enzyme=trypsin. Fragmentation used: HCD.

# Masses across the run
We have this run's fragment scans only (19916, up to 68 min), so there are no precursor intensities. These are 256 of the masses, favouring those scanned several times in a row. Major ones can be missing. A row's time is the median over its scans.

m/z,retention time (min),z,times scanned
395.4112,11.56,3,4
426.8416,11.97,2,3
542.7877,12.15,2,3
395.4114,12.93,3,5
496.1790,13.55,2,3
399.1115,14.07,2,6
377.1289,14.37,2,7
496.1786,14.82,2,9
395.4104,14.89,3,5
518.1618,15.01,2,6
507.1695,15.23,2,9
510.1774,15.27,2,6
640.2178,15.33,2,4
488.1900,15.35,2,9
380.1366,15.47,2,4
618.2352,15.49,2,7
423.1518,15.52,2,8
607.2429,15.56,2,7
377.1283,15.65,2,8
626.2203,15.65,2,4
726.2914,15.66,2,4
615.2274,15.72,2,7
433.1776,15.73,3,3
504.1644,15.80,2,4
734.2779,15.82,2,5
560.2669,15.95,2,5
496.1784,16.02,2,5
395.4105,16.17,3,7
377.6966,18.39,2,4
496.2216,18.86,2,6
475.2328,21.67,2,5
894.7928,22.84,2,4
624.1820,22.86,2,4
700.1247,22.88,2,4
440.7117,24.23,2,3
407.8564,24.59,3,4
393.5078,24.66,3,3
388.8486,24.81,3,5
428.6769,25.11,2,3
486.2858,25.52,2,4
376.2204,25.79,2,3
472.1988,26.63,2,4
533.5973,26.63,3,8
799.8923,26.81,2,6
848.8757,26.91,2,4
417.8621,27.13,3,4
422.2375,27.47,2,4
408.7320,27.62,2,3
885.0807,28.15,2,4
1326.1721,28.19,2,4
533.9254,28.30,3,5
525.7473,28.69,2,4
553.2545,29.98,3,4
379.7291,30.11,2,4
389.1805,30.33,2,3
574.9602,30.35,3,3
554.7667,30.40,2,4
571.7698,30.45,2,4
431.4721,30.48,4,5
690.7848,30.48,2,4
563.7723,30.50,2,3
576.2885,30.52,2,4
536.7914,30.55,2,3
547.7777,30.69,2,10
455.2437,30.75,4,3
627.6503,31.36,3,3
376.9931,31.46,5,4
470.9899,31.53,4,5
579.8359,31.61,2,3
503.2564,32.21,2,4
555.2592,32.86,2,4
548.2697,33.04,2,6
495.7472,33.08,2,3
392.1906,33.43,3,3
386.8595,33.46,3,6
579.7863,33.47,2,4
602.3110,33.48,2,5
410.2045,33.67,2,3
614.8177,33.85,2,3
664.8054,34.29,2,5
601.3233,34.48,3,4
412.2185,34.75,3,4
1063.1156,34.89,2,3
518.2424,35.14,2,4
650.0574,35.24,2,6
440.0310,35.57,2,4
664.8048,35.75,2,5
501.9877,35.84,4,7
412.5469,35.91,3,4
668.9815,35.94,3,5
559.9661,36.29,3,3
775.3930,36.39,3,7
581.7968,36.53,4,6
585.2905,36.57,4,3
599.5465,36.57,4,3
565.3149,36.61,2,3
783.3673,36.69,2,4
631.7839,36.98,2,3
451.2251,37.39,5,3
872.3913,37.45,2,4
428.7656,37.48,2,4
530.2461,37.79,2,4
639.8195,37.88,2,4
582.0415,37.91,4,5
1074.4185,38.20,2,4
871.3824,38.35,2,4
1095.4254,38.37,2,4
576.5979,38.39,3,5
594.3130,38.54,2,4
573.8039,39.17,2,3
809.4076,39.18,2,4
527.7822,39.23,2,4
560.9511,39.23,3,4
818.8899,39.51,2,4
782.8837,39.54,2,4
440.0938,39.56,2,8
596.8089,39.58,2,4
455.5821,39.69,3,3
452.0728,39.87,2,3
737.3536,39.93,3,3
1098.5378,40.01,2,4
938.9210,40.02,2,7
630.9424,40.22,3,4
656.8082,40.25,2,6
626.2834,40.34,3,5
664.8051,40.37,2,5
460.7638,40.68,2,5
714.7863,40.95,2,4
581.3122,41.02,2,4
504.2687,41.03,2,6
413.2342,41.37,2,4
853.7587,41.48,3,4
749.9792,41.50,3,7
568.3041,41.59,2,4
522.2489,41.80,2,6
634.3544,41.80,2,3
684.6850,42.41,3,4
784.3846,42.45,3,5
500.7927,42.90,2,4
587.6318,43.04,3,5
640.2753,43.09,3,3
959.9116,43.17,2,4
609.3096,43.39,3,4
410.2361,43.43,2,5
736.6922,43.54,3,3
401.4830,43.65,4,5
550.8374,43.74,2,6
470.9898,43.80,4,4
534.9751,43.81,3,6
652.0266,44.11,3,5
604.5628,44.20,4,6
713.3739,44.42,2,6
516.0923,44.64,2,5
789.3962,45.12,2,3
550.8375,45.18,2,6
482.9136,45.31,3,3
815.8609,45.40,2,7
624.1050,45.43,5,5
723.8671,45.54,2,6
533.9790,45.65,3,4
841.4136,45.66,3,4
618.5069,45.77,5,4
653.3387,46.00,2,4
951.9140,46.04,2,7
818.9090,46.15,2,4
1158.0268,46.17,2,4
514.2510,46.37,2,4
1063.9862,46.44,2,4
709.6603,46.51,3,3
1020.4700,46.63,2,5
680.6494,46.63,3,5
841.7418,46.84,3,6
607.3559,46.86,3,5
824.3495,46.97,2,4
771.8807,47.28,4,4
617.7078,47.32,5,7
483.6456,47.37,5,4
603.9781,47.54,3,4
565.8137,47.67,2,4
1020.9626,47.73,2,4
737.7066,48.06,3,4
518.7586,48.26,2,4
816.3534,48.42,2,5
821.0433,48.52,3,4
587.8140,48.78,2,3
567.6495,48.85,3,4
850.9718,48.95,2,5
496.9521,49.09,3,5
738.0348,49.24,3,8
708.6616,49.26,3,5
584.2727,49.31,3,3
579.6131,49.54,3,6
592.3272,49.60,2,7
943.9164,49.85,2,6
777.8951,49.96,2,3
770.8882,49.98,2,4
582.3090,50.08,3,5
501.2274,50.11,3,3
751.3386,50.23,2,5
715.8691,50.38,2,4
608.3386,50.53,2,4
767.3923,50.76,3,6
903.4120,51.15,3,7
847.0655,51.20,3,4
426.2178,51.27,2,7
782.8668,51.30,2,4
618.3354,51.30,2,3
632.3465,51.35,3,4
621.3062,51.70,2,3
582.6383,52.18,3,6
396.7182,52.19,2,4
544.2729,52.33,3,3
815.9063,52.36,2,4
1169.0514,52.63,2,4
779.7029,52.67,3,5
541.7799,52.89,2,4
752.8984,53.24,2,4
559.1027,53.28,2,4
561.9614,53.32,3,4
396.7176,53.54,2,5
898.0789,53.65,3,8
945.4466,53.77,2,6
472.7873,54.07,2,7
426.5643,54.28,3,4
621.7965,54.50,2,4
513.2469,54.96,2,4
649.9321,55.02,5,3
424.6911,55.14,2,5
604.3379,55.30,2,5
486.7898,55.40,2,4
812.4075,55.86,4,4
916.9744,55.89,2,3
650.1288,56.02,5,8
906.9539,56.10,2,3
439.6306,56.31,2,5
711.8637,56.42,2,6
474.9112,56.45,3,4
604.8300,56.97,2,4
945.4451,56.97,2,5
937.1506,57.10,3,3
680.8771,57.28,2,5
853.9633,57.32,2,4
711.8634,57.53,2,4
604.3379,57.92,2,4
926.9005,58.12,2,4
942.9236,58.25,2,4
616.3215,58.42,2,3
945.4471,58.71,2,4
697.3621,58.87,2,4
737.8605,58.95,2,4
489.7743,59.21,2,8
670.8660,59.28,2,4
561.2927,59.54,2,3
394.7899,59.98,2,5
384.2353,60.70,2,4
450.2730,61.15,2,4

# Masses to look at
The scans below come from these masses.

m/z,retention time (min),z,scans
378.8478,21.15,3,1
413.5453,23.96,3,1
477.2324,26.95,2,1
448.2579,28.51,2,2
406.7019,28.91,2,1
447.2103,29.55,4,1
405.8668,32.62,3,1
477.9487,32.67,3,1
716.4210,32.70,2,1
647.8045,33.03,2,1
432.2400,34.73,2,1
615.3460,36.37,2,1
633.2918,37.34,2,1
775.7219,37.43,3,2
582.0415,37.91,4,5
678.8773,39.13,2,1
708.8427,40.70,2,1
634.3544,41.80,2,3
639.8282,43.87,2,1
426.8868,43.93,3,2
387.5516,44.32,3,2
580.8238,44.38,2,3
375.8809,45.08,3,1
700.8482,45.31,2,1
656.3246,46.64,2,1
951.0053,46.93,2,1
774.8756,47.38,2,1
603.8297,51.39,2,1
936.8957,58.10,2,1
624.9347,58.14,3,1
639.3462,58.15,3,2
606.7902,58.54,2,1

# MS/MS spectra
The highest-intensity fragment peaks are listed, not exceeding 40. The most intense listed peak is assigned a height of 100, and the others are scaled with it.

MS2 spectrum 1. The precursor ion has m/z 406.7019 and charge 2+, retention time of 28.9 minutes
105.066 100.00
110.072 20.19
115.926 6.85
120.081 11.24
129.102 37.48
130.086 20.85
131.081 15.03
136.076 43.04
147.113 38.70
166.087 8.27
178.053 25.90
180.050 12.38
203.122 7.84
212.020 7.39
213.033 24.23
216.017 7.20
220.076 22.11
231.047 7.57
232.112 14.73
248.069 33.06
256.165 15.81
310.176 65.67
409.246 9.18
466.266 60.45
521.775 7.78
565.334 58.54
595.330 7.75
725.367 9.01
Peptide: not identified

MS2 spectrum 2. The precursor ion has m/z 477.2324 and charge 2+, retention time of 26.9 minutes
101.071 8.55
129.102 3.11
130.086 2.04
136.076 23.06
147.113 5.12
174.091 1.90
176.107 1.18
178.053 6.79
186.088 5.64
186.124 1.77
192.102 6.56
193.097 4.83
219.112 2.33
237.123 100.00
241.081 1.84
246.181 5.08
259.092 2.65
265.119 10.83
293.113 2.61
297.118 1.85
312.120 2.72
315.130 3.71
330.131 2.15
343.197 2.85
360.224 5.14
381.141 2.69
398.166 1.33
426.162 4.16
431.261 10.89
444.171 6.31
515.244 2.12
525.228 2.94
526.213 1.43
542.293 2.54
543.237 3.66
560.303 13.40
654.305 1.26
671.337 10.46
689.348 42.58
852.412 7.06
Peptide: TYEEANVK
Conf.: 99%
Competing matches: none
Fragment assignments:
- y1-H2O, 129.10
- y1-NH3, 130.09
- immonium Y, 136.08
- y1, 147.11
- int(AN), 186.09
- a2, 237.12
- int(EE-H2O), 241.08
- y2, 246.18
- int(EE), 259.09
- b2, 265.12
- int(YE), 293.11
- int(EAN-H2O), 297.12
- int(EEA-H2O), 312.12
- int(EAN), 315.13
- int(EEA), 330.13
- y3-NH3, 343.20
- y3, 360.22
- y4, 431.26
- int(EEAN), 444.17
- y5-H2O, 542.29
- y5, 560.30
- y6-H2O, 671.34
- y6, 689.35
- y7, 852.41

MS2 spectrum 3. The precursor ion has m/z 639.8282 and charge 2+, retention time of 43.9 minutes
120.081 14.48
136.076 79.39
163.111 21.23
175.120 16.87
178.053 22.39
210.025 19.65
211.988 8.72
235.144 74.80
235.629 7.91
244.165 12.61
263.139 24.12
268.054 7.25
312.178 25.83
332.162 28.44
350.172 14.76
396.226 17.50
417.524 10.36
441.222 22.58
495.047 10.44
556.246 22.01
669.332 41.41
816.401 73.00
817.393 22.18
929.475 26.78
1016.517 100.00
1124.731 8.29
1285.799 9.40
Peptide: VYSLFLDEHR
Conf.: 99%
Competing matches: none
Fragment assignments:
- immonium F, 120.08
- immonium Y, 136.08
- y1, 175.12
- a2, 235.14
- b2, 263.14
- y2, 312.18
- b3-H2O, 332.16
- b3, 350.17
- y3, 441.22
- y4, 556.25
- y5, 669.33
- y6, 816.40
- y7, 929.48
- y8, 1016.52

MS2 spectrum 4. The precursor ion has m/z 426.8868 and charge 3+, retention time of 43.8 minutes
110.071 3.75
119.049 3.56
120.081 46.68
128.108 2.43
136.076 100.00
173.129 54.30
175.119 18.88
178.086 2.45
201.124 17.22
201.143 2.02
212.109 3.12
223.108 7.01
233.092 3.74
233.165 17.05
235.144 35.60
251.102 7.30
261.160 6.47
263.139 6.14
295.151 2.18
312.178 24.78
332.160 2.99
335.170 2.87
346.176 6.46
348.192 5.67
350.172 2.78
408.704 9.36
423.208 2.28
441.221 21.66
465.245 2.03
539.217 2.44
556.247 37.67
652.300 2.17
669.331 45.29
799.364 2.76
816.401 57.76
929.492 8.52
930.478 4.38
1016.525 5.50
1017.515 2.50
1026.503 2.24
Same neutral mass as scan 3, in a different charge state and at about the same time. Recurring here: that scan's y1, y2, y3, y4, y5, y6, y7 and y8.
Peptide: VYSLFLDEHR
Conf.: 99%
Competing matches: none
Fragment assignments:
- immonium H, 110.07
- immonium F, 120.08
- immonium Y, 136.08
- int(SL-CO), 173.13
- y1, 175.12
- int(SL), 201.12
- y3-H2O++, 212.11
- int(YS-CO), 223.11
- int(YS-H2O), 233.09
- int(LF-CO), 233.17
- a2, 235.14
- int(YS), 251.10
- int(LF), 261.16
- b2, 263.14
- y2-NH3, 295.15
- y2, 312.18
- b3-H2O, 332.16
- y5++, 335.17
- int(SLF), 348.19
- b3, 350.17
- y6++, 408.70
- y3-H2O, 423.21
- y3, 441.22
- y7++, 465.25
- y4-NH3, 539.22
- y4, 556.25
- y5-NH3, 652.30
- y5, 669.33
- y6, 816.40
- y7, 929.49
- y8, 1016.53

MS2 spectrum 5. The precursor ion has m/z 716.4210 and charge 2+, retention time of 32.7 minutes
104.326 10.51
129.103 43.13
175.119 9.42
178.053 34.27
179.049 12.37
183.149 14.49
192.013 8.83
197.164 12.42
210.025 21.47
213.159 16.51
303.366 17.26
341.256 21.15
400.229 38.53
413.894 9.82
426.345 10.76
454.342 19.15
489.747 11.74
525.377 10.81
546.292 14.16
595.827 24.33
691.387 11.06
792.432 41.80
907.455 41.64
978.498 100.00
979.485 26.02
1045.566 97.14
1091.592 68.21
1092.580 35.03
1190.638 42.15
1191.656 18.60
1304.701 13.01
Peptide: KLVIADTYKPAGR
Conf.: 99%
Competing matches: none
Fragment assignments:
- y1, 175.12
- int(LV), 213.16
- b3, 341.26
- y4, 400.23
- a4, 426.35
- b4, 454.34
- y9++, 489.75
- b5, 525.38
- y10++, 546.29
- y11++, 595.83
- y6, 691.39
- y7, 792.43
- y8, 907.46
- y9, 978.50
- y10, 1091.59
- y11, 1190.64

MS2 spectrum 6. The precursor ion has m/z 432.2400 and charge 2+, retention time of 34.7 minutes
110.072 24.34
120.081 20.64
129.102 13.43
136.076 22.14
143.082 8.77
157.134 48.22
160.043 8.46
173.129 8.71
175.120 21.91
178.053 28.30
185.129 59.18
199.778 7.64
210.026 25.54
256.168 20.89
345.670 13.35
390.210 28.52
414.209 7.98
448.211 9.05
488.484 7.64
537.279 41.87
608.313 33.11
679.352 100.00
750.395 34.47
Peptide: LAAAFGASR
Conf.: 99%
Competing matches: none
Fragment assignments:
- immonium F, 120.08
- int(AA), 143.08
- a2, 157.13
- y1, 175.12
- b2, 185.13
- b3, 256.17
- y4, 390.21
- y5, 537.28
- y6, 608.31
- y7, 679.35
- y8, 750.40

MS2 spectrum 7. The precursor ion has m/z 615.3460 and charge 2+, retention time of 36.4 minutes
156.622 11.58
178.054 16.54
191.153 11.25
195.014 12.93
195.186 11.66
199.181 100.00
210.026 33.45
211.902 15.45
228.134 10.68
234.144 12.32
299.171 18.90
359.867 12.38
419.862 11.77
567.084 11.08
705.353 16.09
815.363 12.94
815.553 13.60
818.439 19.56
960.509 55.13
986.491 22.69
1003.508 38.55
Peptide: LIGGALAQR[Deamidated]DSK
Conf.: 85%
Competing matches: none
Fragment assignments:
- a2, 199.18
- int(IGG), 228.13
- y2, 234.14
- int(IGGA), 299.17
- y6, 705.35
- y7, 818.44
- y10-NH3, 986.49
- y10, 1003.51

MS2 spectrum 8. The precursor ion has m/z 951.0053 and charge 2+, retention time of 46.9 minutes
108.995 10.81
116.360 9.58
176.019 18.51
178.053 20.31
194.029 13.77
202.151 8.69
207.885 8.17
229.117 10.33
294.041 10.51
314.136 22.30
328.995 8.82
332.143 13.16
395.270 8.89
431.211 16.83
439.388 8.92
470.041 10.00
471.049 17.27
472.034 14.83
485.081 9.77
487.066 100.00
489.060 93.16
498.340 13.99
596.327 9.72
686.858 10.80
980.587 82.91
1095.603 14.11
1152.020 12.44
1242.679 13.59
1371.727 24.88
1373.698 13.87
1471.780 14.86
Peptide: TTEVVEFDPQKEPLLR
Conf.: 90%
Competing matches: none
Fragment assignments:
- b3-H2O, 314.14
- b3, 332.14
- b4, 431.21
- y4, 498.34
- y8, 980.59
- y9, 1095.60
- y10, 1242.68
- y11, 1371.73

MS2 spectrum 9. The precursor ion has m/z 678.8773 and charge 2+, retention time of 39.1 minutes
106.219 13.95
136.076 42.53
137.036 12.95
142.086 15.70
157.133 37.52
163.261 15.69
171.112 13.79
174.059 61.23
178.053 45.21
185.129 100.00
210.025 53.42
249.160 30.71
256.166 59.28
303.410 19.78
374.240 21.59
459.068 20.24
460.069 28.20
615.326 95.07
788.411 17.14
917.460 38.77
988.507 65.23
Peptide: LAAIAESNNVNLK
Conf.: 99%
Competing matches: none
Fragment assignments:
- a2, 157.13
- b2, 185.13
- b3, 256.17
- y3, 374.24
- y9, 988.51

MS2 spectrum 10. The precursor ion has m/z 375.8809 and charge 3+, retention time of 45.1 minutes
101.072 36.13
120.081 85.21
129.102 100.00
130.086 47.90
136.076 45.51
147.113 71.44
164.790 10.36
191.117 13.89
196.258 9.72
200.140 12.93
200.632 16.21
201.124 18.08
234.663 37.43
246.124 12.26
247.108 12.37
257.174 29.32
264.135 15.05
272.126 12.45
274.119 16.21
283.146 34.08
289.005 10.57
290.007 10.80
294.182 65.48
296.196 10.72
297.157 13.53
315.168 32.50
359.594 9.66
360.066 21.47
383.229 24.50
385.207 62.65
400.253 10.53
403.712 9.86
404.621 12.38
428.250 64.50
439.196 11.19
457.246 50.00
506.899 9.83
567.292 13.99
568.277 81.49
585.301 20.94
Peptide: AKDLLQYFK
Conf.: 99%
Competing matches: none
Fragment assignments:
- immonium Q, 101.07
- immonium F, 120.08
- y1-H2O, 129.10
- y1-NH3, 130.09
- immonium Y, 136.08
- y1, 147.11
- b2, 200.14
- y2, 294.18
- b3-H2O, 297.16
- b3, 315.17
- a4, 400.25
- b4, 428.25
- int(QYF), 439.20
- y3, 457.25
- y4-H2O, 567.29
- y4-NH3, 568.28
- y4, 585.30

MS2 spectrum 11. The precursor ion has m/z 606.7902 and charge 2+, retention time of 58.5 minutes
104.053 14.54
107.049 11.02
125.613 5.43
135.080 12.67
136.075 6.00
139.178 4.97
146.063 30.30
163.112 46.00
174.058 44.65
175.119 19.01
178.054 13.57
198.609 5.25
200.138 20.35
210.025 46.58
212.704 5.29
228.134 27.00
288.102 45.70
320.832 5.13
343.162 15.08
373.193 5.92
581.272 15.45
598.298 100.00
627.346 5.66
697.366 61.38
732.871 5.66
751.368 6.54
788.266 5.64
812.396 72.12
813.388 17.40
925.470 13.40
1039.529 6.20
Peptide: [Acetyl]-MNLDVPYYR
Conf.: 99%
Competing matches: none
Fragment assignments:
- immonium M, 104.05
- immonium Y, 136.08
- a1, 146.06
- b1, 174.06
- y1, 175.12
- int(NL-CO), 200.14
- int(NL), 228.13
- b2, 288.10
- int(NLD), 343.16
- a3, 373.19
- y4-NH3, 581.27
- y4, 598.30
- y5, 697.37
- y6, 812.40
- y7, 925.47
- y8, 1039.53

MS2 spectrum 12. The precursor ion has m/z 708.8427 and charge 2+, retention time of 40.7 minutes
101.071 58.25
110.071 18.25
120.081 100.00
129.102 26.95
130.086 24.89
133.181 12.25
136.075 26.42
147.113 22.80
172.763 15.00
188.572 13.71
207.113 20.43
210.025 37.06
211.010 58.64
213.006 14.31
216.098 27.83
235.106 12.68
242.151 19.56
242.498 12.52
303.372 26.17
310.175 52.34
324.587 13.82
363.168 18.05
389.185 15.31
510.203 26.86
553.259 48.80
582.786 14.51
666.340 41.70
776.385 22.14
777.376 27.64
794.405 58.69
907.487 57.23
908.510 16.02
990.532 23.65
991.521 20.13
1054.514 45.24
Peptide: FSQM[Oxidation]IQINEYK
Conf.: 99%
Competing matches: none
Fragment assignments:
- immonium Q, 101.07
- immonium F, 120.08
- y1-H2O, 129.10
- y1-NH3, 130.09
- immonium Y, 136.08
- y1, 147.11
- a2, 207.11
- int(SQ), 216.10
- b2, 235.11
- int(IQ), 242.15
- y2, 310.18
- b3, 363.17
- int(QM[Oxidation]I), 389.19
- b4, 510.20
- y4, 553.26
- y9-H2O++, 582.79
- y5, 666.34
- y6-H2O, 776.39
- y6-NH3, 777.38
- y6, 794.41
- y7, 907.49
- y8, 1054.51

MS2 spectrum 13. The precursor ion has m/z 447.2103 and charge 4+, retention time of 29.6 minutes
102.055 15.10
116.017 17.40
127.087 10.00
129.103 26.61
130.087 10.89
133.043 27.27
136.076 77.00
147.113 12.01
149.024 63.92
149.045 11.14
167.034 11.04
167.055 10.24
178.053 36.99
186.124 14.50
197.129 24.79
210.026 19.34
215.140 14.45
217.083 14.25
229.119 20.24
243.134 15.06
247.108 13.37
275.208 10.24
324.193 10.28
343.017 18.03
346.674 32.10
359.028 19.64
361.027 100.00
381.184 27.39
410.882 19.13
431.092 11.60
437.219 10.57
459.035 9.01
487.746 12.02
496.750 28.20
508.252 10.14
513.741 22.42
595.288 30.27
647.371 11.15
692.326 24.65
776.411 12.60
Peptide: ELVEYC[Carbamidomethyl]TDEEDKKK
Conf.: 90%
Competing matches: none
Fragment assignments:
- a1, 102.06
- y1-H2O, 129.10
- y1-NH3, 130.09
- immonium C(cam), 133.04
- immonium Y, 136.08
- y1, 147.11
- a2, 215.14
- b2, 243.13
- y2, 275.21
- y5++, 324.19
- y7-H2O++, 437.22
- y8-H2O++, 487.75
- y8++, 496.75
- y5, 647.37
- y6, 776.41

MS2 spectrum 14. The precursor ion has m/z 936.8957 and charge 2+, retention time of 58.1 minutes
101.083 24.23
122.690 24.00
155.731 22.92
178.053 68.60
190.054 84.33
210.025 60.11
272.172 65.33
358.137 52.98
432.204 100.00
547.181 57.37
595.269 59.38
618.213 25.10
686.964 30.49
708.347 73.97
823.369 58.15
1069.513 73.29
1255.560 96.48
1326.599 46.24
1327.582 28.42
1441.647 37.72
Peptide: [Acetyl]-M[Oxidation]QNDAGEFVDLYC[Carbamidomethyl]PR
Conf.: 99%
Competing matches: none
Fragment assignments:
- b1, 190.05
- y2, 272.17
- int(QND), 358.14
- y3, 432.20
- b4, 547.18
- y4, 595.27
- b5, 618.21
- y5, 708.35
- y6, 823.37
- y8, 1069.51
- y10, 1255.56
- y11, 1326.60
- y12, 1441.65

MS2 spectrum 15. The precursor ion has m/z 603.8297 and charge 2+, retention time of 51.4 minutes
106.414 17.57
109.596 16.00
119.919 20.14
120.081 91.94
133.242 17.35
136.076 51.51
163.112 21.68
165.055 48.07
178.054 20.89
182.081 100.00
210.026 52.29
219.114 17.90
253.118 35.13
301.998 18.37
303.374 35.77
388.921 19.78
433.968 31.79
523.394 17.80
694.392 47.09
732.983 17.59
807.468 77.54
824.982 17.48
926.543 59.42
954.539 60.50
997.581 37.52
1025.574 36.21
Peptide: TPLRPELFAY
Conf.: 85%
Competing matches: none
Fragment assignments:
- immonium F, 120.08
- immonium Y, 136.08
- y1, 182.08
- int(FA), 219.11
- y2, 253.12
- b6, 694.39
- b7, 807.47
- a8, 926.54
- b8, 954.54
- a9, 997.58
- b9, 1025.57

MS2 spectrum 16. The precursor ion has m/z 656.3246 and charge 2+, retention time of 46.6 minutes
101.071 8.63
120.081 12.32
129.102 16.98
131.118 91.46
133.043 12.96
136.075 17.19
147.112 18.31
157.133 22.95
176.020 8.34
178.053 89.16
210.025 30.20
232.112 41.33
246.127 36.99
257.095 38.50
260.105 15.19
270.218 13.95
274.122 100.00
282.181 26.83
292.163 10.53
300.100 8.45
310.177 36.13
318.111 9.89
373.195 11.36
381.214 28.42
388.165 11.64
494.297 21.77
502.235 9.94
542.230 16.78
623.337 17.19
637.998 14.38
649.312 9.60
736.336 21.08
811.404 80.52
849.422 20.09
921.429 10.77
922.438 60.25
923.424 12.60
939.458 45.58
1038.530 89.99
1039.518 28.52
Peptide: LC[Carbamidomethyl]VQGMELAYK
Conf.: 99%
Competing matches: none
Fragment assignments:
- immonium Q, 101.07
- y1-H2O, 129.10
- immonium C(cam), 133.04
- immonium Y, 136.08
- y1, 147.11
- int(C[Carbamidomethyl]V-CO), 232.11
- a2, 246.13
- int(C[Carbamidomethyl]V), 260.11
- b2, 274.12
- y2-H2O, 292.16
- int(GME-H2O), 300.10
- y2, 310.18
- int(GME), 318.11
- b3, 373.20
- y3, 381.21
- int(C[Carbamidomethyl]VQ), 388.17
- y4, 494.30
- y5, 623.34
- y7, 811.40
- y8-NH3, 922.44
- y8, 939.46
- y9, 1038.53

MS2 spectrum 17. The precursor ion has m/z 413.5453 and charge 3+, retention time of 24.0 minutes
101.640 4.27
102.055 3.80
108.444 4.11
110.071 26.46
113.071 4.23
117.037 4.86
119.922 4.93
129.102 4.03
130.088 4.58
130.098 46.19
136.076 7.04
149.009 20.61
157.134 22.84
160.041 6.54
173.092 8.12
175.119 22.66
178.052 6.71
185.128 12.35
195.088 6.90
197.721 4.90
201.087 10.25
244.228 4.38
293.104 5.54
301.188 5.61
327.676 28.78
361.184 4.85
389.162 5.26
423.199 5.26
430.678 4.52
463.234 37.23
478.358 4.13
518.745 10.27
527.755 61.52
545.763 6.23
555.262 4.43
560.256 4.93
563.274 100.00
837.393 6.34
Peptide: IAEAAEHRGER
Conf.: 99%
Competing matches: none
Fragment assignments:
- immonium E, 102.06
- immonium H, 110.07
- a2, 157.13
- int(AE-CO), 173.09
- y1, 175.12
- b2, 185.13
- int(AE), 201.09
- y5++, 327.68
- y3, 361.18
- y8++, 463.23
- y9-H2O++, 518.75
- y9++, 527.76
- y10++, 563.27
- y7-NH3, 837.39

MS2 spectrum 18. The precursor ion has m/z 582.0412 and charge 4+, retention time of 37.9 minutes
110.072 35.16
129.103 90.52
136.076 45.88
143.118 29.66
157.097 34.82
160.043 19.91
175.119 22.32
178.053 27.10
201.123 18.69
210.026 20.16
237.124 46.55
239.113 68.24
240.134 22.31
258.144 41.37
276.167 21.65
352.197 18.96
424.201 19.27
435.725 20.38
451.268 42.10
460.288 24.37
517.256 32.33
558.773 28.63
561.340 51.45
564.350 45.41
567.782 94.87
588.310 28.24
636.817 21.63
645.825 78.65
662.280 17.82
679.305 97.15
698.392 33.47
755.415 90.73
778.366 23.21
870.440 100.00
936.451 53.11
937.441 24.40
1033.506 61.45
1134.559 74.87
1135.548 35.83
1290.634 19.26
Peptide: KYSQGN[Deamidated]VSAVGVTYDGHTALTR
Conf.: 80%
Competing matches: KYSQ[Deamidated]GNVSAVGVTYDGHTALTR 15%
Too few site-determining ions to place the modification firmly.
Fragment assignments for the leading candidate:
- immonium H, 110.07
- int(VG-CO), 129.10
- immonium Y, 136.08
- int(VG), 157.10
- y1, 175.12
- int(VT), 201.12
- int(HT), 239.11
- int(VSA-H2O), 240.13
- int(VSA), 258.14
- y2, 276.17
- b8-H2O++, 424.20
- y8++, 435.73
- y4, 460.29
- y9++, 517.26
- y10-H2O++, 558.77
- y5, 561.34
- y10++, 567.78
- y12-H2O++, 636.82
- y12++, 645.83
- b6-NH3, 662.28
- b6, 679.31
- y6, 698.39
- y7, 755.42
- b7, 778.37
- y8, 870.44
- b9, 936.45
- y9, 1033.51
- y10, 1134.56
- y12, 1290.63

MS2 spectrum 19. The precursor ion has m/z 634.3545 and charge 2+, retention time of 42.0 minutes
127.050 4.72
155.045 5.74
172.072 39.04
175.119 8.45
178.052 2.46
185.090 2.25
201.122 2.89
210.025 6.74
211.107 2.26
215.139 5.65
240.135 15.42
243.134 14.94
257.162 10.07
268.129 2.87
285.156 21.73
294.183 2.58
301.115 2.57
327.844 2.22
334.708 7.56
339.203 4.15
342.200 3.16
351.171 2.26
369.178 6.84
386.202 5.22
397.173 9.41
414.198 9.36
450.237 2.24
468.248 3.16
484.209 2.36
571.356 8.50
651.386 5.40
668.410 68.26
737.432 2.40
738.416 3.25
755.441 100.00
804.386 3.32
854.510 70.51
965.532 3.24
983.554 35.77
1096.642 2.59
Peptide: GNLEVSPPVTVR
Conf.: 99%
Competing matches: none
Fragment assignments:
- b2-NH3, 155.05
- b2, 172.07
- y1, 175.12
- int(SP), 185.09
- int(VT), 201.12
- int(LE-CO), 215.14
- int(LE), 243.13
- a3, 257.16
- b3-NH3, 268.13
- b3, 285.16
- int(PPV), 294.18
- y6++, 334.71
- int(LEV), 342.20
- a4, 386.20
- b4-NH3, 397.17
- b4, 414.20
- y5, 571.36
- y6-NH3, 651.39
- y6, 668.41
- y7-H2O, 737.43
- y7-NH3, 738.42
- y7, 755.44
- y8, 854.51
- y9, 983.55
- y10, 1096.64

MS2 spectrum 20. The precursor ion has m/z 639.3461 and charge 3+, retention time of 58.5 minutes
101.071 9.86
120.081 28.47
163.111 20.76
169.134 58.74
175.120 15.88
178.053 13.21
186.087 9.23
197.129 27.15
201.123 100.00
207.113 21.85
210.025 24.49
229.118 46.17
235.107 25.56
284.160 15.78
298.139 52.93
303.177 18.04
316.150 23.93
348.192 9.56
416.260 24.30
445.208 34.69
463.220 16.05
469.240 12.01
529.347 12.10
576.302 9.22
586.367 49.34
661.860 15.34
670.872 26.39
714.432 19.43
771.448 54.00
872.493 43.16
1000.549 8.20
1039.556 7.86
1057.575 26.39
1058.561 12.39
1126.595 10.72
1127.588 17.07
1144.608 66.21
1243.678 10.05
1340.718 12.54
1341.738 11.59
Peptide: DLSFLPVSGQTGQGLLQR
Conf.: 99%
Competing matches: none
Fragment assignments:
- immonium Q, 101.07
- immonium F, 120.08
- int(PV-CO), 169.13
- y1, 175.12
- int(GQ), 186.09
- int(PV), 197.13
- a2, 201.12
- int(SF-CO), 207.11
- b2, 229.12
- int(SF), 235.11
- int(PVS), 284.16
- b3-H2O, 298.14
- y2, 303.18
- b3, 316.15
- int(LSF), 348.19
- y3, 416.26
- b4-H2O, 445.21
- b4, 463.22
- int(PVSGQ), 469.24
- y4, 529.35
- b5, 576.30
- y5, 586.37
- y13-H2O++, 661.86
- y13++, 670.87
- y6, 714.43
- y7, 771.45
- y8, 872.49
- y9, 1000.55
- y10-H2O, 1039.56
- y10, 1057.58
- y11-H2O, 1126.60
- b11-H2O, 1127.59
- y11, 1144.61
- y12, 1243.68
- y13, 1340.72

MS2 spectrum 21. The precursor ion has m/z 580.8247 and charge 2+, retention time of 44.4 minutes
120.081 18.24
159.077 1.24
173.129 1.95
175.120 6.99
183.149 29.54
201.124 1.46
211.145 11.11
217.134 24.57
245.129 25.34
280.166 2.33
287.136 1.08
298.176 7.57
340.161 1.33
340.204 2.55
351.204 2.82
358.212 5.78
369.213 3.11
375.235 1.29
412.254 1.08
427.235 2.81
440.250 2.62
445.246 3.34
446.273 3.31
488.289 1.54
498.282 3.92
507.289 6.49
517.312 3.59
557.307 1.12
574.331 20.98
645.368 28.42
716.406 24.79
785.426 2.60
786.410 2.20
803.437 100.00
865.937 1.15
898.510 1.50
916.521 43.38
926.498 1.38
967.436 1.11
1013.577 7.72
Peptide: FPISAAGAASLR
Conf.: 99%
Competing matches: none
Fragment assignments:
- immonium F, 120.08
- int(SA), 159.08
- int(IS-CO), 173.13
- y1, 175.12
- int(PI-CO), 183.15
- int(IS), 201.12
- int(PI), 211.15
- a2, 217.13
- b2, 245.13
- int(PIS-H2O), 280.17
- int(SAAG), 287.14
- int(PIS), 298.18
- b3-H2O, 340.20
- b3, 358.21
- int(PISA), 369.21
- y3, 375.24
- b4-H2O, 427.24
- int(PISAA), 440.25
- b4, 445.25
- y4, 446.27
- y11-H2O++, 498.28
- y11++, 507.29
- y5, 517.31
- y6-NH3, 557.31
- y6, 574.33
- y7, 645.37
- y8, 716.41
- y9-H2O, 785.43
- b9, 786.41
- y9, 803.44
- y10-H2O, 898.51
- y10, 916.52
- y11, 1013.58

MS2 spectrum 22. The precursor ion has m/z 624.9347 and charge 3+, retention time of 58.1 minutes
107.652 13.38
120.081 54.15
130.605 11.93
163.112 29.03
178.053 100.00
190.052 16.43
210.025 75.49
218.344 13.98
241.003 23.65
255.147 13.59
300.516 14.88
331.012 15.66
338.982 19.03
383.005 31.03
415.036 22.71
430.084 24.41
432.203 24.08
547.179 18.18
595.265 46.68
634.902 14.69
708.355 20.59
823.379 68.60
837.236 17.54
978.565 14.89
Same neutral mass as scan 14, in a different charge state and at about the same time. The peaks in common include scan 14's b1, b4, y3, y4, y5 and y6.
Peptide: [Acetyl]-M[Oxidation]QNDAGEFVDLYC[Carbamidomethyl]PR
Conf.: 90%
Competing matches: none
Fragment assignments:
- immonium F, 120.08
- b1, 190.05
- y2-NH3, 255.15
- y3, 432.20
- b4, 547.18
- y4, 595.27
- y5, 708.36
- y6, 823.38

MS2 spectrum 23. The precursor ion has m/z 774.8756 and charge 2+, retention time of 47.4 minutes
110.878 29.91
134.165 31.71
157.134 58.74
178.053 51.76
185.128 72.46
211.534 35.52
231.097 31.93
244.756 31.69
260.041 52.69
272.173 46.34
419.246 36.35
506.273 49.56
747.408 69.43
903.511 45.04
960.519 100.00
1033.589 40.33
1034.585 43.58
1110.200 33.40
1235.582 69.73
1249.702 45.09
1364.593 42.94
Peptide: IAEDC[Carbamidomethyl]GGVQISFPR
Conf.: 99%
Competing matches: none
Fragment assignments:
- a2, 157.13
- b2, 185.13
- y2, 272.17
- y3, 419.25
- y4, 506.27
- y6, 747.41
- y8, 903.51
- y9, 960.52
- y11, 1235.58

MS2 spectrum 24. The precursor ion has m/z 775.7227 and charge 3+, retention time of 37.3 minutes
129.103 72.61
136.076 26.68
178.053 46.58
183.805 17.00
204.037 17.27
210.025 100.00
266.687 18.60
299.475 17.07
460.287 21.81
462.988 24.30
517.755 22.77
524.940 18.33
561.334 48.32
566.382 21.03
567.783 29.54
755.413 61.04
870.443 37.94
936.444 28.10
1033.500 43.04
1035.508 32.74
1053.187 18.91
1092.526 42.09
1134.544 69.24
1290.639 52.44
Peptide: KYSQGN[Deamidated]VSAVGVTYDGHTALTR
Conf.: 70%
Competing matches: KYSQ[Deamidated]GNVSAVGVTYDGHTALTR 15%
Too few site-determining ions to place the modification firmly.
Fragment assignments for the leading candidate:
- immonium Y, 136.08
- y4, 460.29
- y5, 561.33
- y10++, 567.78
- y7, 755.41
- y8, 870.44
- b9, 936.44
- y9, 1033.50
- b10, 1035.51
- b11, 1092.53
- y10, 1134.54
- y12, 1290.64

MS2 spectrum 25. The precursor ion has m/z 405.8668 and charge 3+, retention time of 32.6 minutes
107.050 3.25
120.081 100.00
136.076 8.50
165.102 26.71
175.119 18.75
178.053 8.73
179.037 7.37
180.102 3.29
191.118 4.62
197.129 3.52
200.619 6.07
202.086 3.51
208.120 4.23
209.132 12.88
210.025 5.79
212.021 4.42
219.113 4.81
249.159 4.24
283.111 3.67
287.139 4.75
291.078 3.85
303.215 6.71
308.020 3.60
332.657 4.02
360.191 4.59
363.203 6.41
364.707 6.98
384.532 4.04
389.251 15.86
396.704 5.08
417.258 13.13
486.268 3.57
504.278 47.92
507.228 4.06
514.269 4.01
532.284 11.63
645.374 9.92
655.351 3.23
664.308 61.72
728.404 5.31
Peptide: M[Oxidation]YLM[Oxidation]LDNKR
Conf.: 99%
Competing matches: none
Fragment assignments:
- immonium Y, 136.08
- y1, 175.12
- y3-NH3++, 200.62
- y3++, 209.13
- a2, 283.11
- y2, 303.22
- b3-CH4SO, 360.19
- y6-CH4SO++, 364.71
- prec-CH4SO+++, 384.53
- y6++, 396.70
- y3, 417.26
- b4-CH4SO, 507.23
- y4-H2O, 514.27
- y4, 532.28
- y5, 645.37
- y6-CH4SO, 728.40

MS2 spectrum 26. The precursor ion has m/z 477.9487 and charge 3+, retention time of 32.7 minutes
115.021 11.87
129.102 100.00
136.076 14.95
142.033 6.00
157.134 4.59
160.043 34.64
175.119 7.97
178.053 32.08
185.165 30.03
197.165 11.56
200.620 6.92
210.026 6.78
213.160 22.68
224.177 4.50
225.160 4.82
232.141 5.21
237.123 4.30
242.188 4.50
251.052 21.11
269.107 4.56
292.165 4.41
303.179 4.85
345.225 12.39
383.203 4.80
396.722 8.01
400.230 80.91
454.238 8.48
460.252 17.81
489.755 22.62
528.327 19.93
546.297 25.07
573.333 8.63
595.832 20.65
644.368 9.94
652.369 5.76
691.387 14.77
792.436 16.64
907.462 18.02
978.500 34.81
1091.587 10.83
Same neutral mass as scan 5, at another charge and at about the same time. The peaks in common include that scan's y6, y7, y8, y9, y9++, y10, y10++ and y11++.
Peptide: KLVIADTYKPAGR
Conf.: 99%
Competing matches: none
Fragment assignments:
- immonium Y, 136.08
- y1, 175.12
- int(LV-CO), 185.17
- y4++, 200.62
- int(LV), 213.16
- b2-H2O, 224.18
- b2-NH3, 225.16
- y2, 232.14
- b2, 242.19
- int(YK), 292.17
- y3, 303.18
- y4-NH3, 383.20
- y7++, 396.72
- y4, 400.23
- y8++, 454.24
- y9++, 489.76
- y5, 528.33
- y10++, 546.30
- y11++, 595.83
- y12++, 652.37
- y6, 691.39
- y7, 792.44
- y8, 907.46
- y9, 978.50
- y10, 1091.59

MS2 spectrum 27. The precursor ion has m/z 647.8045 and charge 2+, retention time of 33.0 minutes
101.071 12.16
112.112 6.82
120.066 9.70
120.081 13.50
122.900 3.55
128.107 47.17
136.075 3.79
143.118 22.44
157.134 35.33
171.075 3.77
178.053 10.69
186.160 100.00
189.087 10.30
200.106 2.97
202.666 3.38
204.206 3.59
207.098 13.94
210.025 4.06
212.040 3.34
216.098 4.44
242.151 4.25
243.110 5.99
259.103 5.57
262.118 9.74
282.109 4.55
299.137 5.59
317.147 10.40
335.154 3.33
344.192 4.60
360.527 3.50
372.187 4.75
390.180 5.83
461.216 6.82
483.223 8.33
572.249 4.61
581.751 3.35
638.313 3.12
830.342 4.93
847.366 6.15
Peptide: FNQAQSGNIQST
Conf.: 99%
Competing matches: none
Fragment assignments:
- immonium Q, 101.07
- y1, 120.07
- immonium F, 120.08
- y2-H2O, 189.09
- y2, 207.10
- int(SGN), 259.10
- b2, 262.12
- y3-H2O, 317.15
- y3, 335.15
- int(SGNI), 372.19
- b3, 390.18
- b4, 461.22
- b5-NH3, 572.25
- b8-NH3, 830.34
- b8, 847.37

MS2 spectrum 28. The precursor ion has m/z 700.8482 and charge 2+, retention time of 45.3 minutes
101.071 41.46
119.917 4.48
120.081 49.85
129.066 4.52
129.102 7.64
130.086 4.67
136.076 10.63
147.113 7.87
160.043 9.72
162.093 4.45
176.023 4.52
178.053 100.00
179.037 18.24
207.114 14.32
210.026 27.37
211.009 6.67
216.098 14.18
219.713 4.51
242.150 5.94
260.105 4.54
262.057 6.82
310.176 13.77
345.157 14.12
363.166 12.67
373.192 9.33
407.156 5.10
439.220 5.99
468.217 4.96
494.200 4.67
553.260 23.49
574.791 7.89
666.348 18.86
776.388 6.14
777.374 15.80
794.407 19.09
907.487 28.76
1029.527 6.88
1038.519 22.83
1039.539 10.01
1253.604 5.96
Against scan 12, the neutral mass is about 15.99 Da lighter. Shared peaks include scan 12's b3, y1, y2, y4, y5, y6 and y7. Shifted by that mass: scan 12's y8 to 1038.52.
Peptide: FSQMIQINEYK
Conf.: 99%
Competing matches: none
Fragment assignments:
- immonium Q, 101.07
- immonium F, 120.08
- y1-H2O, 129.10
- y1-NH3, 130.09
- immonium Y, 136.08
- y1, 147.11
- a2, 207.11
- int(SQ), 216.10
- int(IQ), 242.15
- int(QM), 260.11
- y2, 310.18
- b3-H2O, 345.16
- b3, 363.17
- int(QMI), 373.19
- int(NEY), 407.16
- y3, 439.22
- b4, 494.20
- y4, 553.26
- y9-H2O++, 574.79
- y5, 666.35
- y6-H2O, 776.39
- y6-NH3, 777.37
- y6, 794.41
- y7, 907.49
- y8, 1038.52
- y10, 1253.60

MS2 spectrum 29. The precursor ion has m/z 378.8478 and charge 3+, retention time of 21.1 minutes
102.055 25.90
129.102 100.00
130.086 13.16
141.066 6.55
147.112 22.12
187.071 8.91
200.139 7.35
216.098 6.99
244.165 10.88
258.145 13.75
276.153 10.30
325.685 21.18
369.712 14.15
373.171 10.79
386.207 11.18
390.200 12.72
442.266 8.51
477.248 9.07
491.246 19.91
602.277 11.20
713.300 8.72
Peptide: AKADEETNEK
Conf.: 98%
Competing matches: none
Fragment assignments:
- immonium E, 102.06
- y1-H2O, 129.10
- y1-NH3, 130.09
- y1, 147.11
- b2, 200.14
- y2-H2O, 258.15
- y2, 276.15
- b7++, 373.17
- b4, 386.21
- y3, 390.20
- y4, 491.25
- y5-H2O, 602.28

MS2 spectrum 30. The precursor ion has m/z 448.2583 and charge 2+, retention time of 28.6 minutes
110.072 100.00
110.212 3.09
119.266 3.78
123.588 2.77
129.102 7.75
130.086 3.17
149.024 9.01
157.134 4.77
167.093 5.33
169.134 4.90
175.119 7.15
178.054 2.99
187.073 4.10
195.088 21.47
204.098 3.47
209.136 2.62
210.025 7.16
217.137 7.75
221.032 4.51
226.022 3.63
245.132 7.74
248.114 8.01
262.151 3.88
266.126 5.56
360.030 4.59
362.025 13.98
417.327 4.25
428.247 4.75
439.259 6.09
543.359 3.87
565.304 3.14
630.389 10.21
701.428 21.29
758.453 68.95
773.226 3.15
Peptide: HGASLVVGR
Conf.: 99%
Competing matches: none
Fragment assignments:
- immonium H, 110.07
- a2, 167.09
- y1, 175.12
- b2, 195.09
- b3-H2O, 248.11
- b3, 266.13
- prec-H2O++, 439.26
- y5, 543.36
- b6, 565.30
- y6, 630.39
- y7, 701.43
- y8, 758.45

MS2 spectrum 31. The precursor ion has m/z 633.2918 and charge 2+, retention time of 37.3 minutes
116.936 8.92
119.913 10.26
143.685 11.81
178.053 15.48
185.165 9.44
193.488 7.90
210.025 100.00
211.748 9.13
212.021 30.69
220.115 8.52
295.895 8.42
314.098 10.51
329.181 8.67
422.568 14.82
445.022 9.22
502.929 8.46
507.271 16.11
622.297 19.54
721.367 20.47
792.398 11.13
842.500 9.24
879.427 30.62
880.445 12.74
Peptide: AADESAVDFANR
Conf.: 90%
Competing matches: none
Fragment assignments:
- y4, 507.27
- y5, 622.30
- y6, 721.37
- y7, 792.40
- y8, 879.43

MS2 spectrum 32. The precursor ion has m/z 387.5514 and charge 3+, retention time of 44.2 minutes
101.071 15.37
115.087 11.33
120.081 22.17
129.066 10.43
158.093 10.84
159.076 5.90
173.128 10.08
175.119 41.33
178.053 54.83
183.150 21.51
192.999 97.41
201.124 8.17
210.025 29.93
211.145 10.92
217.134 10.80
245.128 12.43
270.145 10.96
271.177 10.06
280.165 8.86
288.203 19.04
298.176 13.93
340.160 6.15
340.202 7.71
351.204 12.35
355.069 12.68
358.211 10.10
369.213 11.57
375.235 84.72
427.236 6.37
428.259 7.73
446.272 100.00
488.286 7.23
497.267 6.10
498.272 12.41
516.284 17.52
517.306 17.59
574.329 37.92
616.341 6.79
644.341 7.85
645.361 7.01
The same neutral mass as scan 21, in a different charge state and at about the same time. The peaks in common include scan 21's b2, b3, y1, y3, y4, y5, y6 and y7.
Peptide: FPISAAGAASLR
Conf.: 99%
Competing matches: none
Fragment assignments:
- int(AG-CO), 101.07
- immonium F, 120.08
- int(AG), 129.07
- y1-NH3, 158.09
- int(SA), 159.08
- int(IS-CO), 173.13
- y1, 175.12
- int(PI-CO), 183.15
- int(IS), 201.12
- int(PI), 211.15
- a2, 217.13
- b2, 245.13
- y2-NH3, 271.18
- int(PIS-H2O), 280.17
- y2, 288.20
- int(PIS), 298.18
- b3-H2O, 340.20
- b3, 358.21
- int(PISA), 369.21
- y3, 375.24
- b4-H2O, 427.24
- y4-H2O, 428.26
- y4, 446.27
- a5, 488.29
- b5-H2O, 498.27
- b5, 516.28
- y5, 517.31
- y6, 574.33
- a7, 616.34
- b7, 644.34
- y7, 645.36

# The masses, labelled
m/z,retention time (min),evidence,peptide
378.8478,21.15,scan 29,AKADEETNEK
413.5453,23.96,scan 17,IAEAAEHRGER
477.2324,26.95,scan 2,TYEEANVK
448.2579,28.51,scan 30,HGASLVVGR
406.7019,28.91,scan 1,unknown
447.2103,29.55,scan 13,ELVEYC[Carbamidomethyl]TDEEDKKK
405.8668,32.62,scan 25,M[Oxidation]YLM[Oxidation]LDNKR
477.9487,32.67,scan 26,KLVIADTYKPAGR
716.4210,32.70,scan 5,KLVIADTYKPAGR
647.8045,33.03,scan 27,FNQAQSGNIQST
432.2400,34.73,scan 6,LAAAFGASR
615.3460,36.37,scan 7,LIGGALAQR[Deamidated]DSK
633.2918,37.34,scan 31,AADESAVDFANR
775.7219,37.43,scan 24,KYSQGN[Deamidated]VSAVGVTYDGHTALTR (site uncertain)
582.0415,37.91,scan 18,KYSQGN[Deamidated]VSAVGVTYDGHTALTR (site uncertain)
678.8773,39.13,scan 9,LAAIAESNNVNLK
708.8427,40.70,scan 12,FSQM[Oxidation]IQINEYK
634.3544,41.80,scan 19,GNLEVSPPVTVR
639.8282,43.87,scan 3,VYSLFLDEHR
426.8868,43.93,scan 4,VYSLFLDEHR
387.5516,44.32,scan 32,FPISAAGAASLR
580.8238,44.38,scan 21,FPISAAGAASLR
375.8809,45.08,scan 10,AKDLLQYFK
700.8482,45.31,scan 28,FSQMIQINEYK
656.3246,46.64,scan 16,LC[Carbamidomethyl]VQGMELAYK
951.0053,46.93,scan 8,TTEVVEFDPQKEPLLR
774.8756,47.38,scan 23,IAEDC[Carbamidomethyl]GGVQISFPR
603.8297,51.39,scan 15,TPLRPELFAY
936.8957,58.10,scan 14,[Acetyl]-M[Oxidation]QNDAGEFVDLYC[Carbamidomethyl]PR
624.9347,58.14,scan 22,[Acetyl]-M[Oxidation]QNDAGEFVDLYC[Carbamidomethyl]PR
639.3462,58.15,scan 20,DLSFLPVSGQTGQGLLQR
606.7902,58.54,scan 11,[Acetyl]-MNLDVPYYR